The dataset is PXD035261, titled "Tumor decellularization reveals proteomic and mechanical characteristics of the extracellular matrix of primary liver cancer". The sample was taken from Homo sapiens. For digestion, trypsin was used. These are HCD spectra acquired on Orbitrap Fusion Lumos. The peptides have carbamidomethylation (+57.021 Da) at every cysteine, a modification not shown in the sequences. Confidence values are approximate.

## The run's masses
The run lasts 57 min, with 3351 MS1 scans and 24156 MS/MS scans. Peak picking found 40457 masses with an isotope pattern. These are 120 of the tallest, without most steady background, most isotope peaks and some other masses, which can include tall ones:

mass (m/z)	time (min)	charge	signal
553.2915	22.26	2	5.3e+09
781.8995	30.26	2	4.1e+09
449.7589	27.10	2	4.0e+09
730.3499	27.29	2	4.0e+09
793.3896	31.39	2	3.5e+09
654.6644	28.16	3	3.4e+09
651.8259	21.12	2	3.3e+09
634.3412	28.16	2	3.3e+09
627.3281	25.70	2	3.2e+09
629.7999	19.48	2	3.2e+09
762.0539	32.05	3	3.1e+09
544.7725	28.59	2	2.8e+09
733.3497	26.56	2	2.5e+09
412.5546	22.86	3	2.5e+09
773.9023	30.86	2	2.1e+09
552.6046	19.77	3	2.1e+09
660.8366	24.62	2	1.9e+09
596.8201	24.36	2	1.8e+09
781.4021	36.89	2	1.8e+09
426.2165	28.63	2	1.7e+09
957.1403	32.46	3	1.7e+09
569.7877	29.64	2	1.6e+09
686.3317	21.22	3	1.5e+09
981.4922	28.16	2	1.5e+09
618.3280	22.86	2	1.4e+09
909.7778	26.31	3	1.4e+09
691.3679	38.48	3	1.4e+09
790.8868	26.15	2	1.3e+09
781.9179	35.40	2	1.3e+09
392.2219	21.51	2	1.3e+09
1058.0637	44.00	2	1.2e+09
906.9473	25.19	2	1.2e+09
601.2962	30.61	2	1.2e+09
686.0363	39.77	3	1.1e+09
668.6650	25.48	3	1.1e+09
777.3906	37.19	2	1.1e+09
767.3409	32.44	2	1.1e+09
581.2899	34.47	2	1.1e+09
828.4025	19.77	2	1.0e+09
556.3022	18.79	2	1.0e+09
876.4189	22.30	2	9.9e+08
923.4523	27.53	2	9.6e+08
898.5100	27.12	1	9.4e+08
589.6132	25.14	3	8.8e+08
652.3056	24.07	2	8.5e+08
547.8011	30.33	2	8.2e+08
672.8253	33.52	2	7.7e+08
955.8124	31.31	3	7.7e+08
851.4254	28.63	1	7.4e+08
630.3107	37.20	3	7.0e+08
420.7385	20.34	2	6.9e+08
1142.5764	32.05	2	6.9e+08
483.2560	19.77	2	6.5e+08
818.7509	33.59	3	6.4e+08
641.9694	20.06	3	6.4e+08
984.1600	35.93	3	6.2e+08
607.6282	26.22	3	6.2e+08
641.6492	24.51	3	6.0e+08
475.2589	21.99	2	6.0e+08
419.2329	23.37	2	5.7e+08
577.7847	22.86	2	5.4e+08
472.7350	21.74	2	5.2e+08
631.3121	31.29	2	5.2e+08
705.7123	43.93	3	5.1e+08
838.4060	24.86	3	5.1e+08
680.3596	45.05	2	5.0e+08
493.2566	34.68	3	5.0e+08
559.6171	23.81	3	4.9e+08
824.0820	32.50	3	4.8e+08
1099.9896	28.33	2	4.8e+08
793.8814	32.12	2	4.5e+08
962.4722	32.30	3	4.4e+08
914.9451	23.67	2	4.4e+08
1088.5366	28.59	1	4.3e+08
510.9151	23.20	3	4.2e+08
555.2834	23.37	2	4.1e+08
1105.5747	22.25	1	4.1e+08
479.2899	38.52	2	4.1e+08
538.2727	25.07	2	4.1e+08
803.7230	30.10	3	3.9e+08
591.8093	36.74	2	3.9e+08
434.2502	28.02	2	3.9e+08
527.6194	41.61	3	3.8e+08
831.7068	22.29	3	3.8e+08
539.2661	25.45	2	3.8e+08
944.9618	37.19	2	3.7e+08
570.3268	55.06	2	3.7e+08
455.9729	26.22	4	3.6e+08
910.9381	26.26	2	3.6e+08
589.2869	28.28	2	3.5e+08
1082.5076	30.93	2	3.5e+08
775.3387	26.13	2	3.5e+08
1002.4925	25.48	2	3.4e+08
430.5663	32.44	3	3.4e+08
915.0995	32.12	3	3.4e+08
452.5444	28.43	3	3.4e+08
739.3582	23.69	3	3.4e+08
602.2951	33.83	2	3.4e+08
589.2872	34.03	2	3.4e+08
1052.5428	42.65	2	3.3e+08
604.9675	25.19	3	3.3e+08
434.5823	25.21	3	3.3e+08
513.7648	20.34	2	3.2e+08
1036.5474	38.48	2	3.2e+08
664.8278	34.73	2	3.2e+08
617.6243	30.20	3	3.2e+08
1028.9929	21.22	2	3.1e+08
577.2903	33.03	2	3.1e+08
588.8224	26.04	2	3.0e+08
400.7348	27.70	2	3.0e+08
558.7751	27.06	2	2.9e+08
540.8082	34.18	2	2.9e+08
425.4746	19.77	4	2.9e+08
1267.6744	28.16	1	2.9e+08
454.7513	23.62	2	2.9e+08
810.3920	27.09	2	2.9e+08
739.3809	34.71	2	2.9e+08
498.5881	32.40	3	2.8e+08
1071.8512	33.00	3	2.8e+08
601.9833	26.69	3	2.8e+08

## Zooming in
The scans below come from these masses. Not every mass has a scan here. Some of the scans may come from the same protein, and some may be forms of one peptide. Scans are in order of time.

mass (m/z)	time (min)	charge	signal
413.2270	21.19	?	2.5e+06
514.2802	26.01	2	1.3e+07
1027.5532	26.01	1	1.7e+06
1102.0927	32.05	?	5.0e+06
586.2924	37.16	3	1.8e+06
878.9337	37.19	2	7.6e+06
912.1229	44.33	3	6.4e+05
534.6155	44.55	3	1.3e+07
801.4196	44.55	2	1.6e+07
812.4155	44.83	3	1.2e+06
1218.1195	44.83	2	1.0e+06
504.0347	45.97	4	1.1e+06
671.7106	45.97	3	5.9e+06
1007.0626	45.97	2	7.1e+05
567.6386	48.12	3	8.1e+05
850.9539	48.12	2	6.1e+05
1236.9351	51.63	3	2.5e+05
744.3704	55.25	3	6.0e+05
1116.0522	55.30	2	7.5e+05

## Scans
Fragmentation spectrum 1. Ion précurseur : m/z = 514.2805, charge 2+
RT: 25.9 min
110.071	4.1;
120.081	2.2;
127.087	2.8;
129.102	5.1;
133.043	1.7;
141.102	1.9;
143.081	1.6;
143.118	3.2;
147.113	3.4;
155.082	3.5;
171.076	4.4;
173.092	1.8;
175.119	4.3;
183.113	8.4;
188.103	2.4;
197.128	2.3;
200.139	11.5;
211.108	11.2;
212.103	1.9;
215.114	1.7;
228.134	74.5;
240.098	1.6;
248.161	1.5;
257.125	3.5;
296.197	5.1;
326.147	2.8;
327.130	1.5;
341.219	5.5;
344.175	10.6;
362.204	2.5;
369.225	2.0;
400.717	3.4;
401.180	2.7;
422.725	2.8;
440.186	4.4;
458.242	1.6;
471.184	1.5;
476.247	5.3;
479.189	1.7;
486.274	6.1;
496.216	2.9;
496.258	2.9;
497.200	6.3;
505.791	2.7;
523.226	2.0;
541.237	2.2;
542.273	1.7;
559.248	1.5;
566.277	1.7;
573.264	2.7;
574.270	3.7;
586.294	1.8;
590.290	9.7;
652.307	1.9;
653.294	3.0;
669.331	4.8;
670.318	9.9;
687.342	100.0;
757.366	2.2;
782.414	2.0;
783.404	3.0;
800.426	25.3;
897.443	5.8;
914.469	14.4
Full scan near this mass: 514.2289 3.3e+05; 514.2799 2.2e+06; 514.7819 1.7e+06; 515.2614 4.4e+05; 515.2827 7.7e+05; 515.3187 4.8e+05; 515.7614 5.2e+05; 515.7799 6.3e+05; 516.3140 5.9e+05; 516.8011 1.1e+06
Ions assigned: 147.113 is y1; 248.161 is y2; 362.204 is y3; 476.247 is y4; 590.290 is y5; 687.342 is y6; 344.175 is y6(2+); 800.426 is y7; 400.717 is y7(2+); 914.469 is y8; 228.134 is b2; 341.219 is b3; 129.102 is y1-H2O; 573.264 is y5-NH3; 669.331 is y6-H2O; 670.318 is y6-NH3; 782.414 is y7-H2O; 783.404 is y7-NH3; 897.443 is y8-NH3; 211.108 is b2-NH3; 200.139 is a2; 212.103 is PN internal; 326.147 is PNN internal; 440.186 is PNNN internal; 541.237 is PNNNT internal
Putative peptide: INLPNNNTK (prob. 0.99)
Source protein: Carbamoyl-phosphate synthase [ammonia], mitochondrial (CPS1, P31327)

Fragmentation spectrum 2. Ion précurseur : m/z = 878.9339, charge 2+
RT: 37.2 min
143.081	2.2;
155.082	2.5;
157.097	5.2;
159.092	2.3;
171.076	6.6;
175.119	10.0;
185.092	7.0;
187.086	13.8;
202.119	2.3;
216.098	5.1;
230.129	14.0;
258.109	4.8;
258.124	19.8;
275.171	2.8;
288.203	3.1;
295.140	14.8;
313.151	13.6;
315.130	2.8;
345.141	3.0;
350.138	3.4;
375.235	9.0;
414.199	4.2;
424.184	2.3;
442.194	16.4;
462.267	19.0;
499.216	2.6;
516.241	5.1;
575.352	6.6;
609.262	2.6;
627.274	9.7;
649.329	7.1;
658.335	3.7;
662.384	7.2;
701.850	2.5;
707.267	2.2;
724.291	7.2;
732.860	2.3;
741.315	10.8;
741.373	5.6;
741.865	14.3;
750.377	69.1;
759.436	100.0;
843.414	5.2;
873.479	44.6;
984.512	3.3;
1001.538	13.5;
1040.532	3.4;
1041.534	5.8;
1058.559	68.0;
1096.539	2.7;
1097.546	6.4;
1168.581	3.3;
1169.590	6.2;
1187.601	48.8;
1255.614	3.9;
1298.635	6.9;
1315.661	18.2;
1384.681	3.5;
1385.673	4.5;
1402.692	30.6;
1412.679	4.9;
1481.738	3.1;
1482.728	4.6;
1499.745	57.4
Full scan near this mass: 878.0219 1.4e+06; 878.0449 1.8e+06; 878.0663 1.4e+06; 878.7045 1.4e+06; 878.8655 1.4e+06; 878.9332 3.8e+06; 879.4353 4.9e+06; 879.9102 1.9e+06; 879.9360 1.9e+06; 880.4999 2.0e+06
Ions assigned: 175.119 is y1; 288.203 is y2; 375.235 is y3; 462.267 is y4; 575.352 is y5; 662.384 is y6; 759.436 is y7; 873.479 is y8; 1001.538 is y9; 1058.559 is y10; 1187.601 is y11; 1315.661 is y12; 658.335 is y12(2+); 1402.692 is y13; 701.850 is y13(2+); 1499.745 is y14; 750.377 is y14(2+); 843.414 is y15(2+); 258.124 is b2; 984.512 is y9-NH3; 1041.534 is y10-NH3; 1169.590 is y11-H2O; 1298.635 is y12-NH3; 649.329 is y12-H2O(2+); 1384.681 is y13-H2O; 1385.673 is y13-NH3; 1481.738 is y14-H2O; 1482.728 is y14-NH3; 741.373 is y14-H2O(2+); 741.865 is y14-NH3(2+); 230.129 is a2; 157.097 is PS-CO internal; 185.092 is PS internal; 216.098 is SQ internal; 258.109 is QE internal; 295.140 is PSQ-H2O internal; 313.151 is PSQ internal; 315.130 is QEG internal; 345.141 is SQE internal; 442.194 is PSQE internal; 499.216 is PSQEG internal; 627.274 is PSQEGQ internal; 159.092 is imm W
Putative peptide: AWPSQEGQNPSLSSIR (prob. 0.99)
Source protein: Carbamoyl-phosphate synthase [ammonia], mitochondrial (CPS1, P31327)

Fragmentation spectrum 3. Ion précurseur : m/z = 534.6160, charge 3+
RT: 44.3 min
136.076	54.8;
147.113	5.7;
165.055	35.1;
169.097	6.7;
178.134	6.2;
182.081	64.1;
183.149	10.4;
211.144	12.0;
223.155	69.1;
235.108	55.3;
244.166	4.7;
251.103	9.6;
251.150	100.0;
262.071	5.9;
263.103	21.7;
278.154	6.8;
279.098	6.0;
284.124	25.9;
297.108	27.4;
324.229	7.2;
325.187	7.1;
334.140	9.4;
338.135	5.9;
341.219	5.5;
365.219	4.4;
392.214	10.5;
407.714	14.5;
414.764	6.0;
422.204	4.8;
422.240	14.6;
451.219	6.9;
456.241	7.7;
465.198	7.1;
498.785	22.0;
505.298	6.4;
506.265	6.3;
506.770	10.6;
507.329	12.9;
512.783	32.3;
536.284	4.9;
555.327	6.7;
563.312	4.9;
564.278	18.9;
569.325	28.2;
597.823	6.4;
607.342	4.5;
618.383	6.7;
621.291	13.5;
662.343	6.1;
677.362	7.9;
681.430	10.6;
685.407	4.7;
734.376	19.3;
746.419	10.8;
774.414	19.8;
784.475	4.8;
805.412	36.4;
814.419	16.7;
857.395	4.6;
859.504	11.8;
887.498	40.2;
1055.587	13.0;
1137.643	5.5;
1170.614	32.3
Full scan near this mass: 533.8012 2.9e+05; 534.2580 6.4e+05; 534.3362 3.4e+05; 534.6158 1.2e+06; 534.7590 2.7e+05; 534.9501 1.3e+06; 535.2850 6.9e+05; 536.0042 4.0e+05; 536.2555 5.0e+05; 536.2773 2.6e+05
Ions assigned: 182.081 is y1; 297.108 is y2; 465.198 is y4; 251.150 is b2; 677.362 is b6; 814.419 is b7; 407.714 is b7(2+); 456.241 is b8(2+); 512.783 is b9(2+); 1137.643 is b10; 569.325 is b10(2+); 279.098 is y2-H2O; 223.155 is a2; 169.097 is PA internal; 183.149 is LP-CO internal; 211.144 is LP internal; 284.124 is PAD internal; 324.229 is PII internal; 564.278 is PTLDH internal; 607.342 is PIIPAD internal; 136.076 is imm Y
Putative peptide: HLPTLDHPIIPADY (prob. 0.98)
Source protein: Carbamoyl-phosphate synthase [ammonia], mitochondrial (CPS1, P31327)

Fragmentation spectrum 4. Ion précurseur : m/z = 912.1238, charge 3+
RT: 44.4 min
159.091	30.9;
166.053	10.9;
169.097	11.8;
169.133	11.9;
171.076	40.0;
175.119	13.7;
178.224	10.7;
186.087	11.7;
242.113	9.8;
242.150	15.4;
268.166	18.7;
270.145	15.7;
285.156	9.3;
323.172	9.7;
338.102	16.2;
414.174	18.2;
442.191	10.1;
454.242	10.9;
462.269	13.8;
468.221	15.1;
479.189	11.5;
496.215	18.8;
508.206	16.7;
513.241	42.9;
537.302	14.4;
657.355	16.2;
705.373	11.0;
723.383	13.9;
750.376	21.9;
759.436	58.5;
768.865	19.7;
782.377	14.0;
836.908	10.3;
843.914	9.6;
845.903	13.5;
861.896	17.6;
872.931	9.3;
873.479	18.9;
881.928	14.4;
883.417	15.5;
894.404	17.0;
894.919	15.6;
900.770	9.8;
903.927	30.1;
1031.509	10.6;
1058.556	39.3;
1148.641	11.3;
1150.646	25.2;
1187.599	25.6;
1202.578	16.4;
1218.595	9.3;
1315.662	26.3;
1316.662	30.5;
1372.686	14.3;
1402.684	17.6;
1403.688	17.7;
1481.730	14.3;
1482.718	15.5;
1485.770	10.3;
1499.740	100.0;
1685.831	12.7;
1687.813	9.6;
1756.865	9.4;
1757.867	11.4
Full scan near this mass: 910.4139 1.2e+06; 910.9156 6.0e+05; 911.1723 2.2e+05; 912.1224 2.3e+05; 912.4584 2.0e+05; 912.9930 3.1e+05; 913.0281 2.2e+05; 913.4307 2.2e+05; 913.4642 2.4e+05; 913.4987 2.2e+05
Relative to scan 2, this peptide measures about 977.50 Da heavier. Recurring here: that scan's y7, y8, y10, y11, y12, y13, y14 and y14(2+).
Ions assigned: 175.119 is y1; 462.269 is y4; 759.436 is y7; 873.479 is y8; 1058.556 is y10; 1187.599 is y11; 1315.662 is y12; 1402.684 is y13; 1499.740 is y14; 750.376 is y14(2+); 1685.831 is y15; 1756.865 is y16; 186.087 is b2; 414.174 is b4; 513.241 is b5; 782.377 is b8; 1481.730 is y14-H2O; 1482.718 is y14-NH3; 496.215 is b5-NH3; 1218.595 is b12-NH3; 169.097 is PA internal; 268.166 is VPA internal; 270.145 is PAT internal; 442.191 is PSQE internal; 454.242 is PVAW internal; 537.302 is PATPVA internal; 159.091 is imm W; 1316.662 is y12+i; 1403.688 is y13+i; 1757.867 is y16+i
Putative peptide: NANNVPATPVAWPSQEGQNPSLSSIR (prob. 0.99)
Source protein: Carbamoyl-phosphate synthase [ammonia], mitochondrial (CPS1, P31327)

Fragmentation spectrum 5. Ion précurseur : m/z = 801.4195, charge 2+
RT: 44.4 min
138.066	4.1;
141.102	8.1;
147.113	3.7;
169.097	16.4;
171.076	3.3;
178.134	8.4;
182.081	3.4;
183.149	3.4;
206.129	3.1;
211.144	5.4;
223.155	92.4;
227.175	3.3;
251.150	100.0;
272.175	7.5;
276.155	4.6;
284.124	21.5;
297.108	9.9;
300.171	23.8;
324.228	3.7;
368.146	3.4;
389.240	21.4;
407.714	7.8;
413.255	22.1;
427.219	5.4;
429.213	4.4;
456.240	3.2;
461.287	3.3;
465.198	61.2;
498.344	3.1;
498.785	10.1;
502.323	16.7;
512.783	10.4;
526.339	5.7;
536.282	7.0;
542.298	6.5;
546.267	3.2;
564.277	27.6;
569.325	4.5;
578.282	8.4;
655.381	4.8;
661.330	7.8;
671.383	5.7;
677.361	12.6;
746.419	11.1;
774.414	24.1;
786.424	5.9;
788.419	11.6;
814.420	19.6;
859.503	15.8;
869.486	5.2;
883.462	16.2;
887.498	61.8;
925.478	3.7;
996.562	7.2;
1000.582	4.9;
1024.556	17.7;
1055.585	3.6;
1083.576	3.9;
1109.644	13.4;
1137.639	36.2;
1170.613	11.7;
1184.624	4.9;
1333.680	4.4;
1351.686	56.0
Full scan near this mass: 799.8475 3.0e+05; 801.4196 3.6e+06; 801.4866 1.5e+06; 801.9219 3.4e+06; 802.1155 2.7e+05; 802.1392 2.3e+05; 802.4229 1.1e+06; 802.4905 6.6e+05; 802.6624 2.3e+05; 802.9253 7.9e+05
Same neutral mass as scan 3, at another charge and at about the same time. Recurring here: that scan's b7(2+), b8(2+), b9(2+), b10, b10(2+), y1, y2 and y4.
Ions assigned: 182.081 is y1; 297.108 is y2; 368.146 is y3; 465.198 is y4; 578.282 is y5; 788.419 is y7; 925.478 is y8; 1351.686 is y12; 251.150 is b2; 677.361 is b6; 814.420 is b7; 407.714 is b7(2+); 456.240 is b8(2+); 1024.556 is b9; 512.783 is b9(2+); 1137.639 is b10; 569.325 is b10(2+); 1333.680 is y12-H2O; 223.155 is a2; 786.424 is a7; 996.562 is a9; 1109.644 is a10; 141.102 is PA-CO internal; 169.097 is PA internal; 183.149 is LP-CO internal; 211.144 is LP internal; 227.175 is II internal; 284.124 is PAD internal; 324.228 is PII internal; 427.219 is PTLD internal; 461.287 is HPII internal; 564.277 is PTLDH internal; 661.330 is PTLDHP internal
Putative peptide: HLPTLDHPIIPADY (prob. 0.90) or HLPTDLHPIIPADY (prob. 0.10)
The order of two neighbouring residues is in doubt.
Source protein: Carbamoyl-phosphate synthase [ammonia], mitochondrial (CPS1, P31327)

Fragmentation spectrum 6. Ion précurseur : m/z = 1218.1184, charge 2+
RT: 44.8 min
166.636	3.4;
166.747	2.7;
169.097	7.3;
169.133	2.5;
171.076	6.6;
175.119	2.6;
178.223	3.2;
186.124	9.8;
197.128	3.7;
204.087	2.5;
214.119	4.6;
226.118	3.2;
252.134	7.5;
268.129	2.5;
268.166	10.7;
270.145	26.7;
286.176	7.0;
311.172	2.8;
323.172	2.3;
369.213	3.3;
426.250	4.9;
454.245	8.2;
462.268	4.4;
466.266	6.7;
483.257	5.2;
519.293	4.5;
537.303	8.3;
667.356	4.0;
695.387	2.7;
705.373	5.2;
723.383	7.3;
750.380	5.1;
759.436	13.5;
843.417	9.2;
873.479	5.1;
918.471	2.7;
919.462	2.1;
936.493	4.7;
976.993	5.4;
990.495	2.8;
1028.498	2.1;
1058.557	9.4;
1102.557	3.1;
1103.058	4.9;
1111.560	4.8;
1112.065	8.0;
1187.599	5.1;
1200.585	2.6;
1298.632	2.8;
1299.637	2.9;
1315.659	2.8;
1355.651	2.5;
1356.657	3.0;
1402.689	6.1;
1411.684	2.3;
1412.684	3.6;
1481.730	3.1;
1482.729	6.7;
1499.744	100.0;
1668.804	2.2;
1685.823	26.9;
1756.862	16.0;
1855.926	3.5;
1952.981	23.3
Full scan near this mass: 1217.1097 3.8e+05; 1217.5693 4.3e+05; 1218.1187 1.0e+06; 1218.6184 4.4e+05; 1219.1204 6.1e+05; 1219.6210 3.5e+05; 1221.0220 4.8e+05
Compared with scan 4, this peptide measures about 299.13 Da lighter. The peaks in common include scan 4's y10, y11, y12, y13, y14, y14(2+), y15 and y16. Moved by the same mass: scan 4's b5 to 214.119 (b2 here), b8 to 483.257 (b5 here).
Ions assigned: 175.119 is y1; 462.268 is y4; 759.436 is y7; 873.479 is y8; 1058.557 is y10; 1187.599 is y11; 1315.659 is y12; 1402.689 is y13; 1499.744 is y14; 750.380 is y14(2+); 1685.823 is y15; 843.417 is y15(2+); 1756.862 is y16; 1855.926 is y17; 1952.981 is y18; 976.993 is y18(2+); 1111.560 is y21(2+); 214.119 is b2; 311.172 is b3; 483.257 is b5; 936.493 is b9; 1298.632 is y12-NH3; 1481.730 is y14-H2O; 1482.729 is y14-NH3; 1668.804 is y15-NH3; 1103.058 is y21-NH3(2+); 919.462 is b9-NH3; 1102.557 is b11-H2O; 186.124 is a2; 169.097 is PA internal; 169.133 is VP-CO internal; 197.128 is VP internal; 252.134 is PAT-H2O internal; 268.166 is VPA internal; 270.145 is PAT internal; 369.213 is VPAT internal; 454.245 is PVAW internal; 466.266 is PATPV internal; 537.303 is PATPVA internal; 1112.065 is y21(2+)+i; 1299.637 is y12-NH3+i
Putative peptide: NVPATPVAWPSQEGQNPSLSSIR (prob. 0.99)
Source protein: Carbamoyl-phosphate synthase [ammonia], mitochondrial (CPS1, P31327)

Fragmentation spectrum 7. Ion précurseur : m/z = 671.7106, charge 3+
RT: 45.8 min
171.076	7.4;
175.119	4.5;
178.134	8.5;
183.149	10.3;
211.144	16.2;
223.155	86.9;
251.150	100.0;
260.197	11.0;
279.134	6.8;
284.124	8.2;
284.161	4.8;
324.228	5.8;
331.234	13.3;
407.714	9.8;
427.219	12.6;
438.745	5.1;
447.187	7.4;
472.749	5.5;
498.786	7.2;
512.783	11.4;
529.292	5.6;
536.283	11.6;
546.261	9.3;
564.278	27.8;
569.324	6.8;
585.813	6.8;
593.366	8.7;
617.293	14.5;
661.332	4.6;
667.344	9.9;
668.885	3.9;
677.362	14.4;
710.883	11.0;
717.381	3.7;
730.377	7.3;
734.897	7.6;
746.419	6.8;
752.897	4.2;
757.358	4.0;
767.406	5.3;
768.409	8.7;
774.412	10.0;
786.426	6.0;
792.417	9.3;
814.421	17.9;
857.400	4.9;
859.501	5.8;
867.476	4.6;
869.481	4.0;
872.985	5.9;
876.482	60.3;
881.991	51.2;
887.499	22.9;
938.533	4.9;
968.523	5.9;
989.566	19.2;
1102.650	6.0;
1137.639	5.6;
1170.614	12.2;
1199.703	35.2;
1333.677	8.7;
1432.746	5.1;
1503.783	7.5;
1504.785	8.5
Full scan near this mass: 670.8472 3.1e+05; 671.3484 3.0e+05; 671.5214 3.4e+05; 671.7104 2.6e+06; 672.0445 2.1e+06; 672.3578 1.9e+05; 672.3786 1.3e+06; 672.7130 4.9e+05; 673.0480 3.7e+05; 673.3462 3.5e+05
Against scan 3, this peptide measures about 411.28 Da heavier. Shared peaks include that scan's b2, b6, b7, b7(2+), b9(2+), b10 and b10(2+). Moved by the same mass: scan 3's y1 to 593.366 (y5 here), y4 to 876.482 (y8 here).
Ions assigned: 260.197 is y2; 331.234 is y3; 593.366 is y5; 876.482 is y8; 438.745 is y8(2+); 989.566 is y9; 1102.650 is y10; 1199.703 is y11; 668.885 is y12(2+); 881.991 is y16(2+); 938.533 is y17(2+); 251.150 is b2; 677.362 is b6; 814.421 is b7; 407.714 is b7(2+); 512.783 is b9(2+); 1137.639 is b10; 569.324 is b10(2+); 710.883 is b13(2+); 792.417 is b14(2+); 872.985 is y16-H2O(2+); 223.155 is a2; 786.426 is a7; 183.149 is LP-CO internal; 211.144 is LP internal; 284.124 is PAD internal; 324.228 is PII internal; 427.219 is PTLD internal; 447.187 is PADY internal; 564.278 is PTLDH internal; 617.293 is PADYVA internal; 661.332 is PTLDHP internal
Putative peptide: HLPTLDHPIIPADYVAIK (prob. 0.95)
Source protein: Carbamoyl-phosphate synthase [ammonia], mitochondrial (CPS1, P31327)

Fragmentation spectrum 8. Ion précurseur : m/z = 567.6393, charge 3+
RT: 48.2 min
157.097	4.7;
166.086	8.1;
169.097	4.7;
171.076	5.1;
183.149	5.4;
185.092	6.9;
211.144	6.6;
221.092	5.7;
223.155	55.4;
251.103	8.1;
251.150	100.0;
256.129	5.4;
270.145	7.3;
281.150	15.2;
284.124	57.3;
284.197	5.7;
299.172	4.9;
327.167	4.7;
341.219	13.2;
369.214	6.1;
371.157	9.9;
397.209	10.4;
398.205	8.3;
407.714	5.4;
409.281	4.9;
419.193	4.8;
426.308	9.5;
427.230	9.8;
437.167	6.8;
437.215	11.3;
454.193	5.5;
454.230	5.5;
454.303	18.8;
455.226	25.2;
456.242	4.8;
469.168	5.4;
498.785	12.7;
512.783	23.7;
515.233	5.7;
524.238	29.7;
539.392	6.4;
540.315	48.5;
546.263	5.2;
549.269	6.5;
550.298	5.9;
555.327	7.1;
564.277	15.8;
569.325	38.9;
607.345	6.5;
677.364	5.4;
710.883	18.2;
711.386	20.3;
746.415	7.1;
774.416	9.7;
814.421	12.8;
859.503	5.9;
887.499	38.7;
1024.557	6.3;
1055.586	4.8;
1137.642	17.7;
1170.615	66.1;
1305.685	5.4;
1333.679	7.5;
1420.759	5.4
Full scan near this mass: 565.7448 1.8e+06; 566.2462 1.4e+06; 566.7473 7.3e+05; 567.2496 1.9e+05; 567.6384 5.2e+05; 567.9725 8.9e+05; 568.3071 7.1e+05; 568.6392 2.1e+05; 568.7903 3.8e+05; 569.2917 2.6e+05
Compared with scan 3, this peptide measures about 99.07 Da heavier. Recurring here: that scan's b2, b6, b7, b7(2+), b8(2+), b9(2+), b10 and b10(2+). Moved by the same mass: that scan's y1 to 281.150 (y2 here).
Ions assigned: 281.150 is y2; 251.150 is b2; 677.364 is b6; 814.421 is b7; 407.714 is b7(2+); 456.242 is b8(2+); 1024.557 is b9; 512.783 is b9(2+); 1137.642 is b10; 569.325 is b10(2+); 1420.759 is b13; 710.883 is b13(2+); 223.155 is a2; 169.097 is PA internal; 183.149 is LP-CO internal; 211.144 is LP internal; 284.124 is PAD internal; 397.209 is IPAD internal; 564.277 is PTLDH internal; 607.345 is PIIPAD internal; 711.386 is b13(2+)+i
Putative peptide: HLPTLDHPIIPADYV (prob. 0.99)
Source protein: Carbamoyl-phosphate synthase [ammonia], mitochondrial (CPS1, P31327)

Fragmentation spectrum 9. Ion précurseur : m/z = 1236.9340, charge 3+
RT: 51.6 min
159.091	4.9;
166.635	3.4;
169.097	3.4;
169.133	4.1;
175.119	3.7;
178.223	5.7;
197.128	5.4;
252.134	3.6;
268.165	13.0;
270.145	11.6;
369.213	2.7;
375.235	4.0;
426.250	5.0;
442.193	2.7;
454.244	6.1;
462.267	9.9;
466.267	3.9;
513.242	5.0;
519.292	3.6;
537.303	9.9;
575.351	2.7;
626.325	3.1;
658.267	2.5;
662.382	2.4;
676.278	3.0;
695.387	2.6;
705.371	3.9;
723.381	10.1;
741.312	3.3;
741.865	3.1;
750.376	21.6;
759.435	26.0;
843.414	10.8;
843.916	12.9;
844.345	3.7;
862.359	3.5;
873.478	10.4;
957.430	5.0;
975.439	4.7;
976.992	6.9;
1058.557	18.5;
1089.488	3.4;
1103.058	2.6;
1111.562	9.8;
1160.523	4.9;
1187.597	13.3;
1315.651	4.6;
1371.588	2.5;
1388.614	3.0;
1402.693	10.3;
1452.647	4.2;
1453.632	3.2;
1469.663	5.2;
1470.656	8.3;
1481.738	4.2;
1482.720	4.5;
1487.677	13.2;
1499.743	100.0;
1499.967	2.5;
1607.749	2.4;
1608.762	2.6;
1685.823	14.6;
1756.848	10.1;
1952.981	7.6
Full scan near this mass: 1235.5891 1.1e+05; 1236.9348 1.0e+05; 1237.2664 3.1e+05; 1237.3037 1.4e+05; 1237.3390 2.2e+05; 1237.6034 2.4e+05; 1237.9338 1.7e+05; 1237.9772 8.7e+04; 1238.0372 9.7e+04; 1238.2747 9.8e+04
Compared with scan 4, this peptide measures about 974.43 Da heavier. The peaks in common include that scan's y8, y10, y11, y12, y13, y14, y14(2+) and y15. Moved by the same mass: that scan's b2 to 1160.523 (b11 here), b4 to 1388.614 (b13 here), b5 to 1487.677 (b14 here).
Ions assigned: 175.119 is y1; 375.235 is y3; 462.267 is y4; 575.351 is y5; 662.382 is y6; 759.435 is y7; 873.478 is y8; 1058.557 is y10; 1187.597 is y11; 1315.651 is y12; 1402.693 is y13; 1499.743 is y14; 750.376 is y14(2+); 1685.823 is y15; 843.414 is y15(2+); 1952.981 is y18; 976.992 is y18(2+); 1111.562 is y21(2+); 676.278 is b7; 862.359 is b8; 975.439 is b9; 1089.488 is b10; 1160.523 is b11; 1388.614 is b13; 1487.677 is b14; 1481.738 is y14-H2O; 1482.720 is y14-NH3; 741.865 is y14-NH3(2+); 1103.058 is y21-NH3(2+); 658.267 is b7-H2O; 844.345 is b8-H2O; 957.430 is b9-H2O; 1371.588 is b13-NH3; 1469.663 is b14-H2O; 1470.656 is b14-NH3; 169.097 is PA internal; 169.133 is VP-CO internal; 197.128 is VP internal; 252.134 is PAT-H2O internal; 268.165 is VPA internal; 270.145 is PAT internal; 369.213 is VPAT internal; 442.193 is PSQE internal; 454.244 is PVAW internal; 466.267 is PATPV internal; 537.303 is PATPVA internal; 159.091 is imm W; 843.916 is y15(2+)+i
Putative peptide: ATEATSDWLNANNVPATPVAWPSQEGQNPSLSSIR (prob. 0.99)
Source protein: Carbamoyl-phosphate synthase [ammonia], mitochondrial (CPS1, P31327)

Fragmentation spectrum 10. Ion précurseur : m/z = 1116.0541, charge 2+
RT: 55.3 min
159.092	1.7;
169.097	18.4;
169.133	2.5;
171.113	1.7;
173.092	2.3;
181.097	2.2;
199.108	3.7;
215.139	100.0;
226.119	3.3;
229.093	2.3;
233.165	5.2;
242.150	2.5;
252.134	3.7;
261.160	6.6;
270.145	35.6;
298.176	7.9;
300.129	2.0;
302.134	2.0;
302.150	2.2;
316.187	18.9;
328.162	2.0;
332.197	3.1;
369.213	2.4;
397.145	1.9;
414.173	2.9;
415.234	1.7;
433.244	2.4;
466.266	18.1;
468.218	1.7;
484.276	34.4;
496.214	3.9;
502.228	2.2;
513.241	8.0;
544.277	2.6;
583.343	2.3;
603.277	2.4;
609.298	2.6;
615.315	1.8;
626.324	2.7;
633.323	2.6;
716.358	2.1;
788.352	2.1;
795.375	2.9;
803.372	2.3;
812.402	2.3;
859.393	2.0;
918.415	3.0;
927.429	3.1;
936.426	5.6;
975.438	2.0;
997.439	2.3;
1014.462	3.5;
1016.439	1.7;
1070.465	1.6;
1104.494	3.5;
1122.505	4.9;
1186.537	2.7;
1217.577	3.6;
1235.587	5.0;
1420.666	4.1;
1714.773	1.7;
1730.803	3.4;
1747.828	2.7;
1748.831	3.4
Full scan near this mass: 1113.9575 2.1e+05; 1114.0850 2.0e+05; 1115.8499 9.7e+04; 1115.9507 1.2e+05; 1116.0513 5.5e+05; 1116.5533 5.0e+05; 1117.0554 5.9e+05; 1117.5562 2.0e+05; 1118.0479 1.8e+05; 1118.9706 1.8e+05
Ions assigned: 215.139 is y2; 316.187 is y3; 484.276 is y5; 583.343 is y6; 261.160 is b2; 332.197 is b3; 433.244 is b4; 633.323 is b6; 936.426 is b9; 1122.505 is b10; 1235.587 is b11; 1420.666 is b13; 1747.828 is b16; 298.176 is y3-H2O; 369.213 is y4-H2O; 466.266 is y5-H2O; 415.234 is b4-H2O; 544.277 is b5-H2O; 615.315 is b6-H2O; 716.358 is b7-H2O; 918.415 is b9-H2O; 1104.494 is b10-H2O; 1217.577 is b11-H2O; 1730.803 is b16-NH3; 233.165 is a2; 169.097 is PA internal; 171.113 is TP-CO internal; 173.092 is AT internal; 181.097 is TP-H2O internal; 199.108 is TP internal; 229.093 is NN internal; 252.134 is PAT-H2O internal; 270.145 is PAT internal; 300.129 is NAN internal; 302.134 is ATE internal; 328.162 is NNV internal; 414.173 is NANN internal; 502.228 is SDWL internal; 159.092 is imm W; 1748.831 is b16+i
Putative peptide: LFATEATSDWLNANNVPATPV (prob. 0.99)
Source protein: Carbamoyl-phosphate synthase [ammonia], mitochondrial (CPS1, P31327)

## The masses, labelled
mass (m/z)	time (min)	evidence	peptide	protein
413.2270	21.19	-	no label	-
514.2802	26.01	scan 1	INLPNNNTK	CPS1
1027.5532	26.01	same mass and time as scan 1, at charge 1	INLPNNNTK	CPS1
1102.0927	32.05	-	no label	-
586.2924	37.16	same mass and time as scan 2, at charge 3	AWPSQEGQNPSLSSIR	CPS1
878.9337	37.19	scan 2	AWPSQEGQNPSLSSIR	CPS1
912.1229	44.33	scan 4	NANNVPATPVAWPSQEGQNPSLSSIR	CPS1
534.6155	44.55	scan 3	HLPTLDHPIIPADY	CPS1
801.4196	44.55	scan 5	HLPTLDHPIIPADY	CPS1
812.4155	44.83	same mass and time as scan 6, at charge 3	NVPATPVAWPSQEGQNPSLSSIR	CPS1
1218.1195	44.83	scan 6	NVPATPVAWPSQEGQNPSLSSIR	CPS1
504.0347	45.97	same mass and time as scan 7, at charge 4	HLPTLDHPIIPADYVAIK	CPS1
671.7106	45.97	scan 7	HLPTLDHPIIPADYVAIK	CPS1
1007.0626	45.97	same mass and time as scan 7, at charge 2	HLPTLDHPIIPADYVAIK	CPS1
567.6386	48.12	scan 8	HLPTLDHPIIPADYV	CPS1
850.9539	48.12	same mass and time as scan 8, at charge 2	HLPTLDHPIIPADYV	CPS1
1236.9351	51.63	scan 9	ATEATSDWLNANNVPATPVAWPSQEGQNPSLSSIR	CPS1
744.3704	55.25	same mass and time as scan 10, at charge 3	LFATEATSDWLNANNVPATPV	CPS1
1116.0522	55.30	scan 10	LFATEATSDWLNANNVPATPV	CPS1

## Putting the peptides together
- Scans 1, 2, 3, 4, 5, 6, 7, 8, 9 and 10: 9 peptides of Carbamoyl-phosphate synthase [ammonia], mitochondrial (CPS1, P31327). These scans cover residues 1292-1309, 1388-1424 and 1436-1444 of its 1500 residues.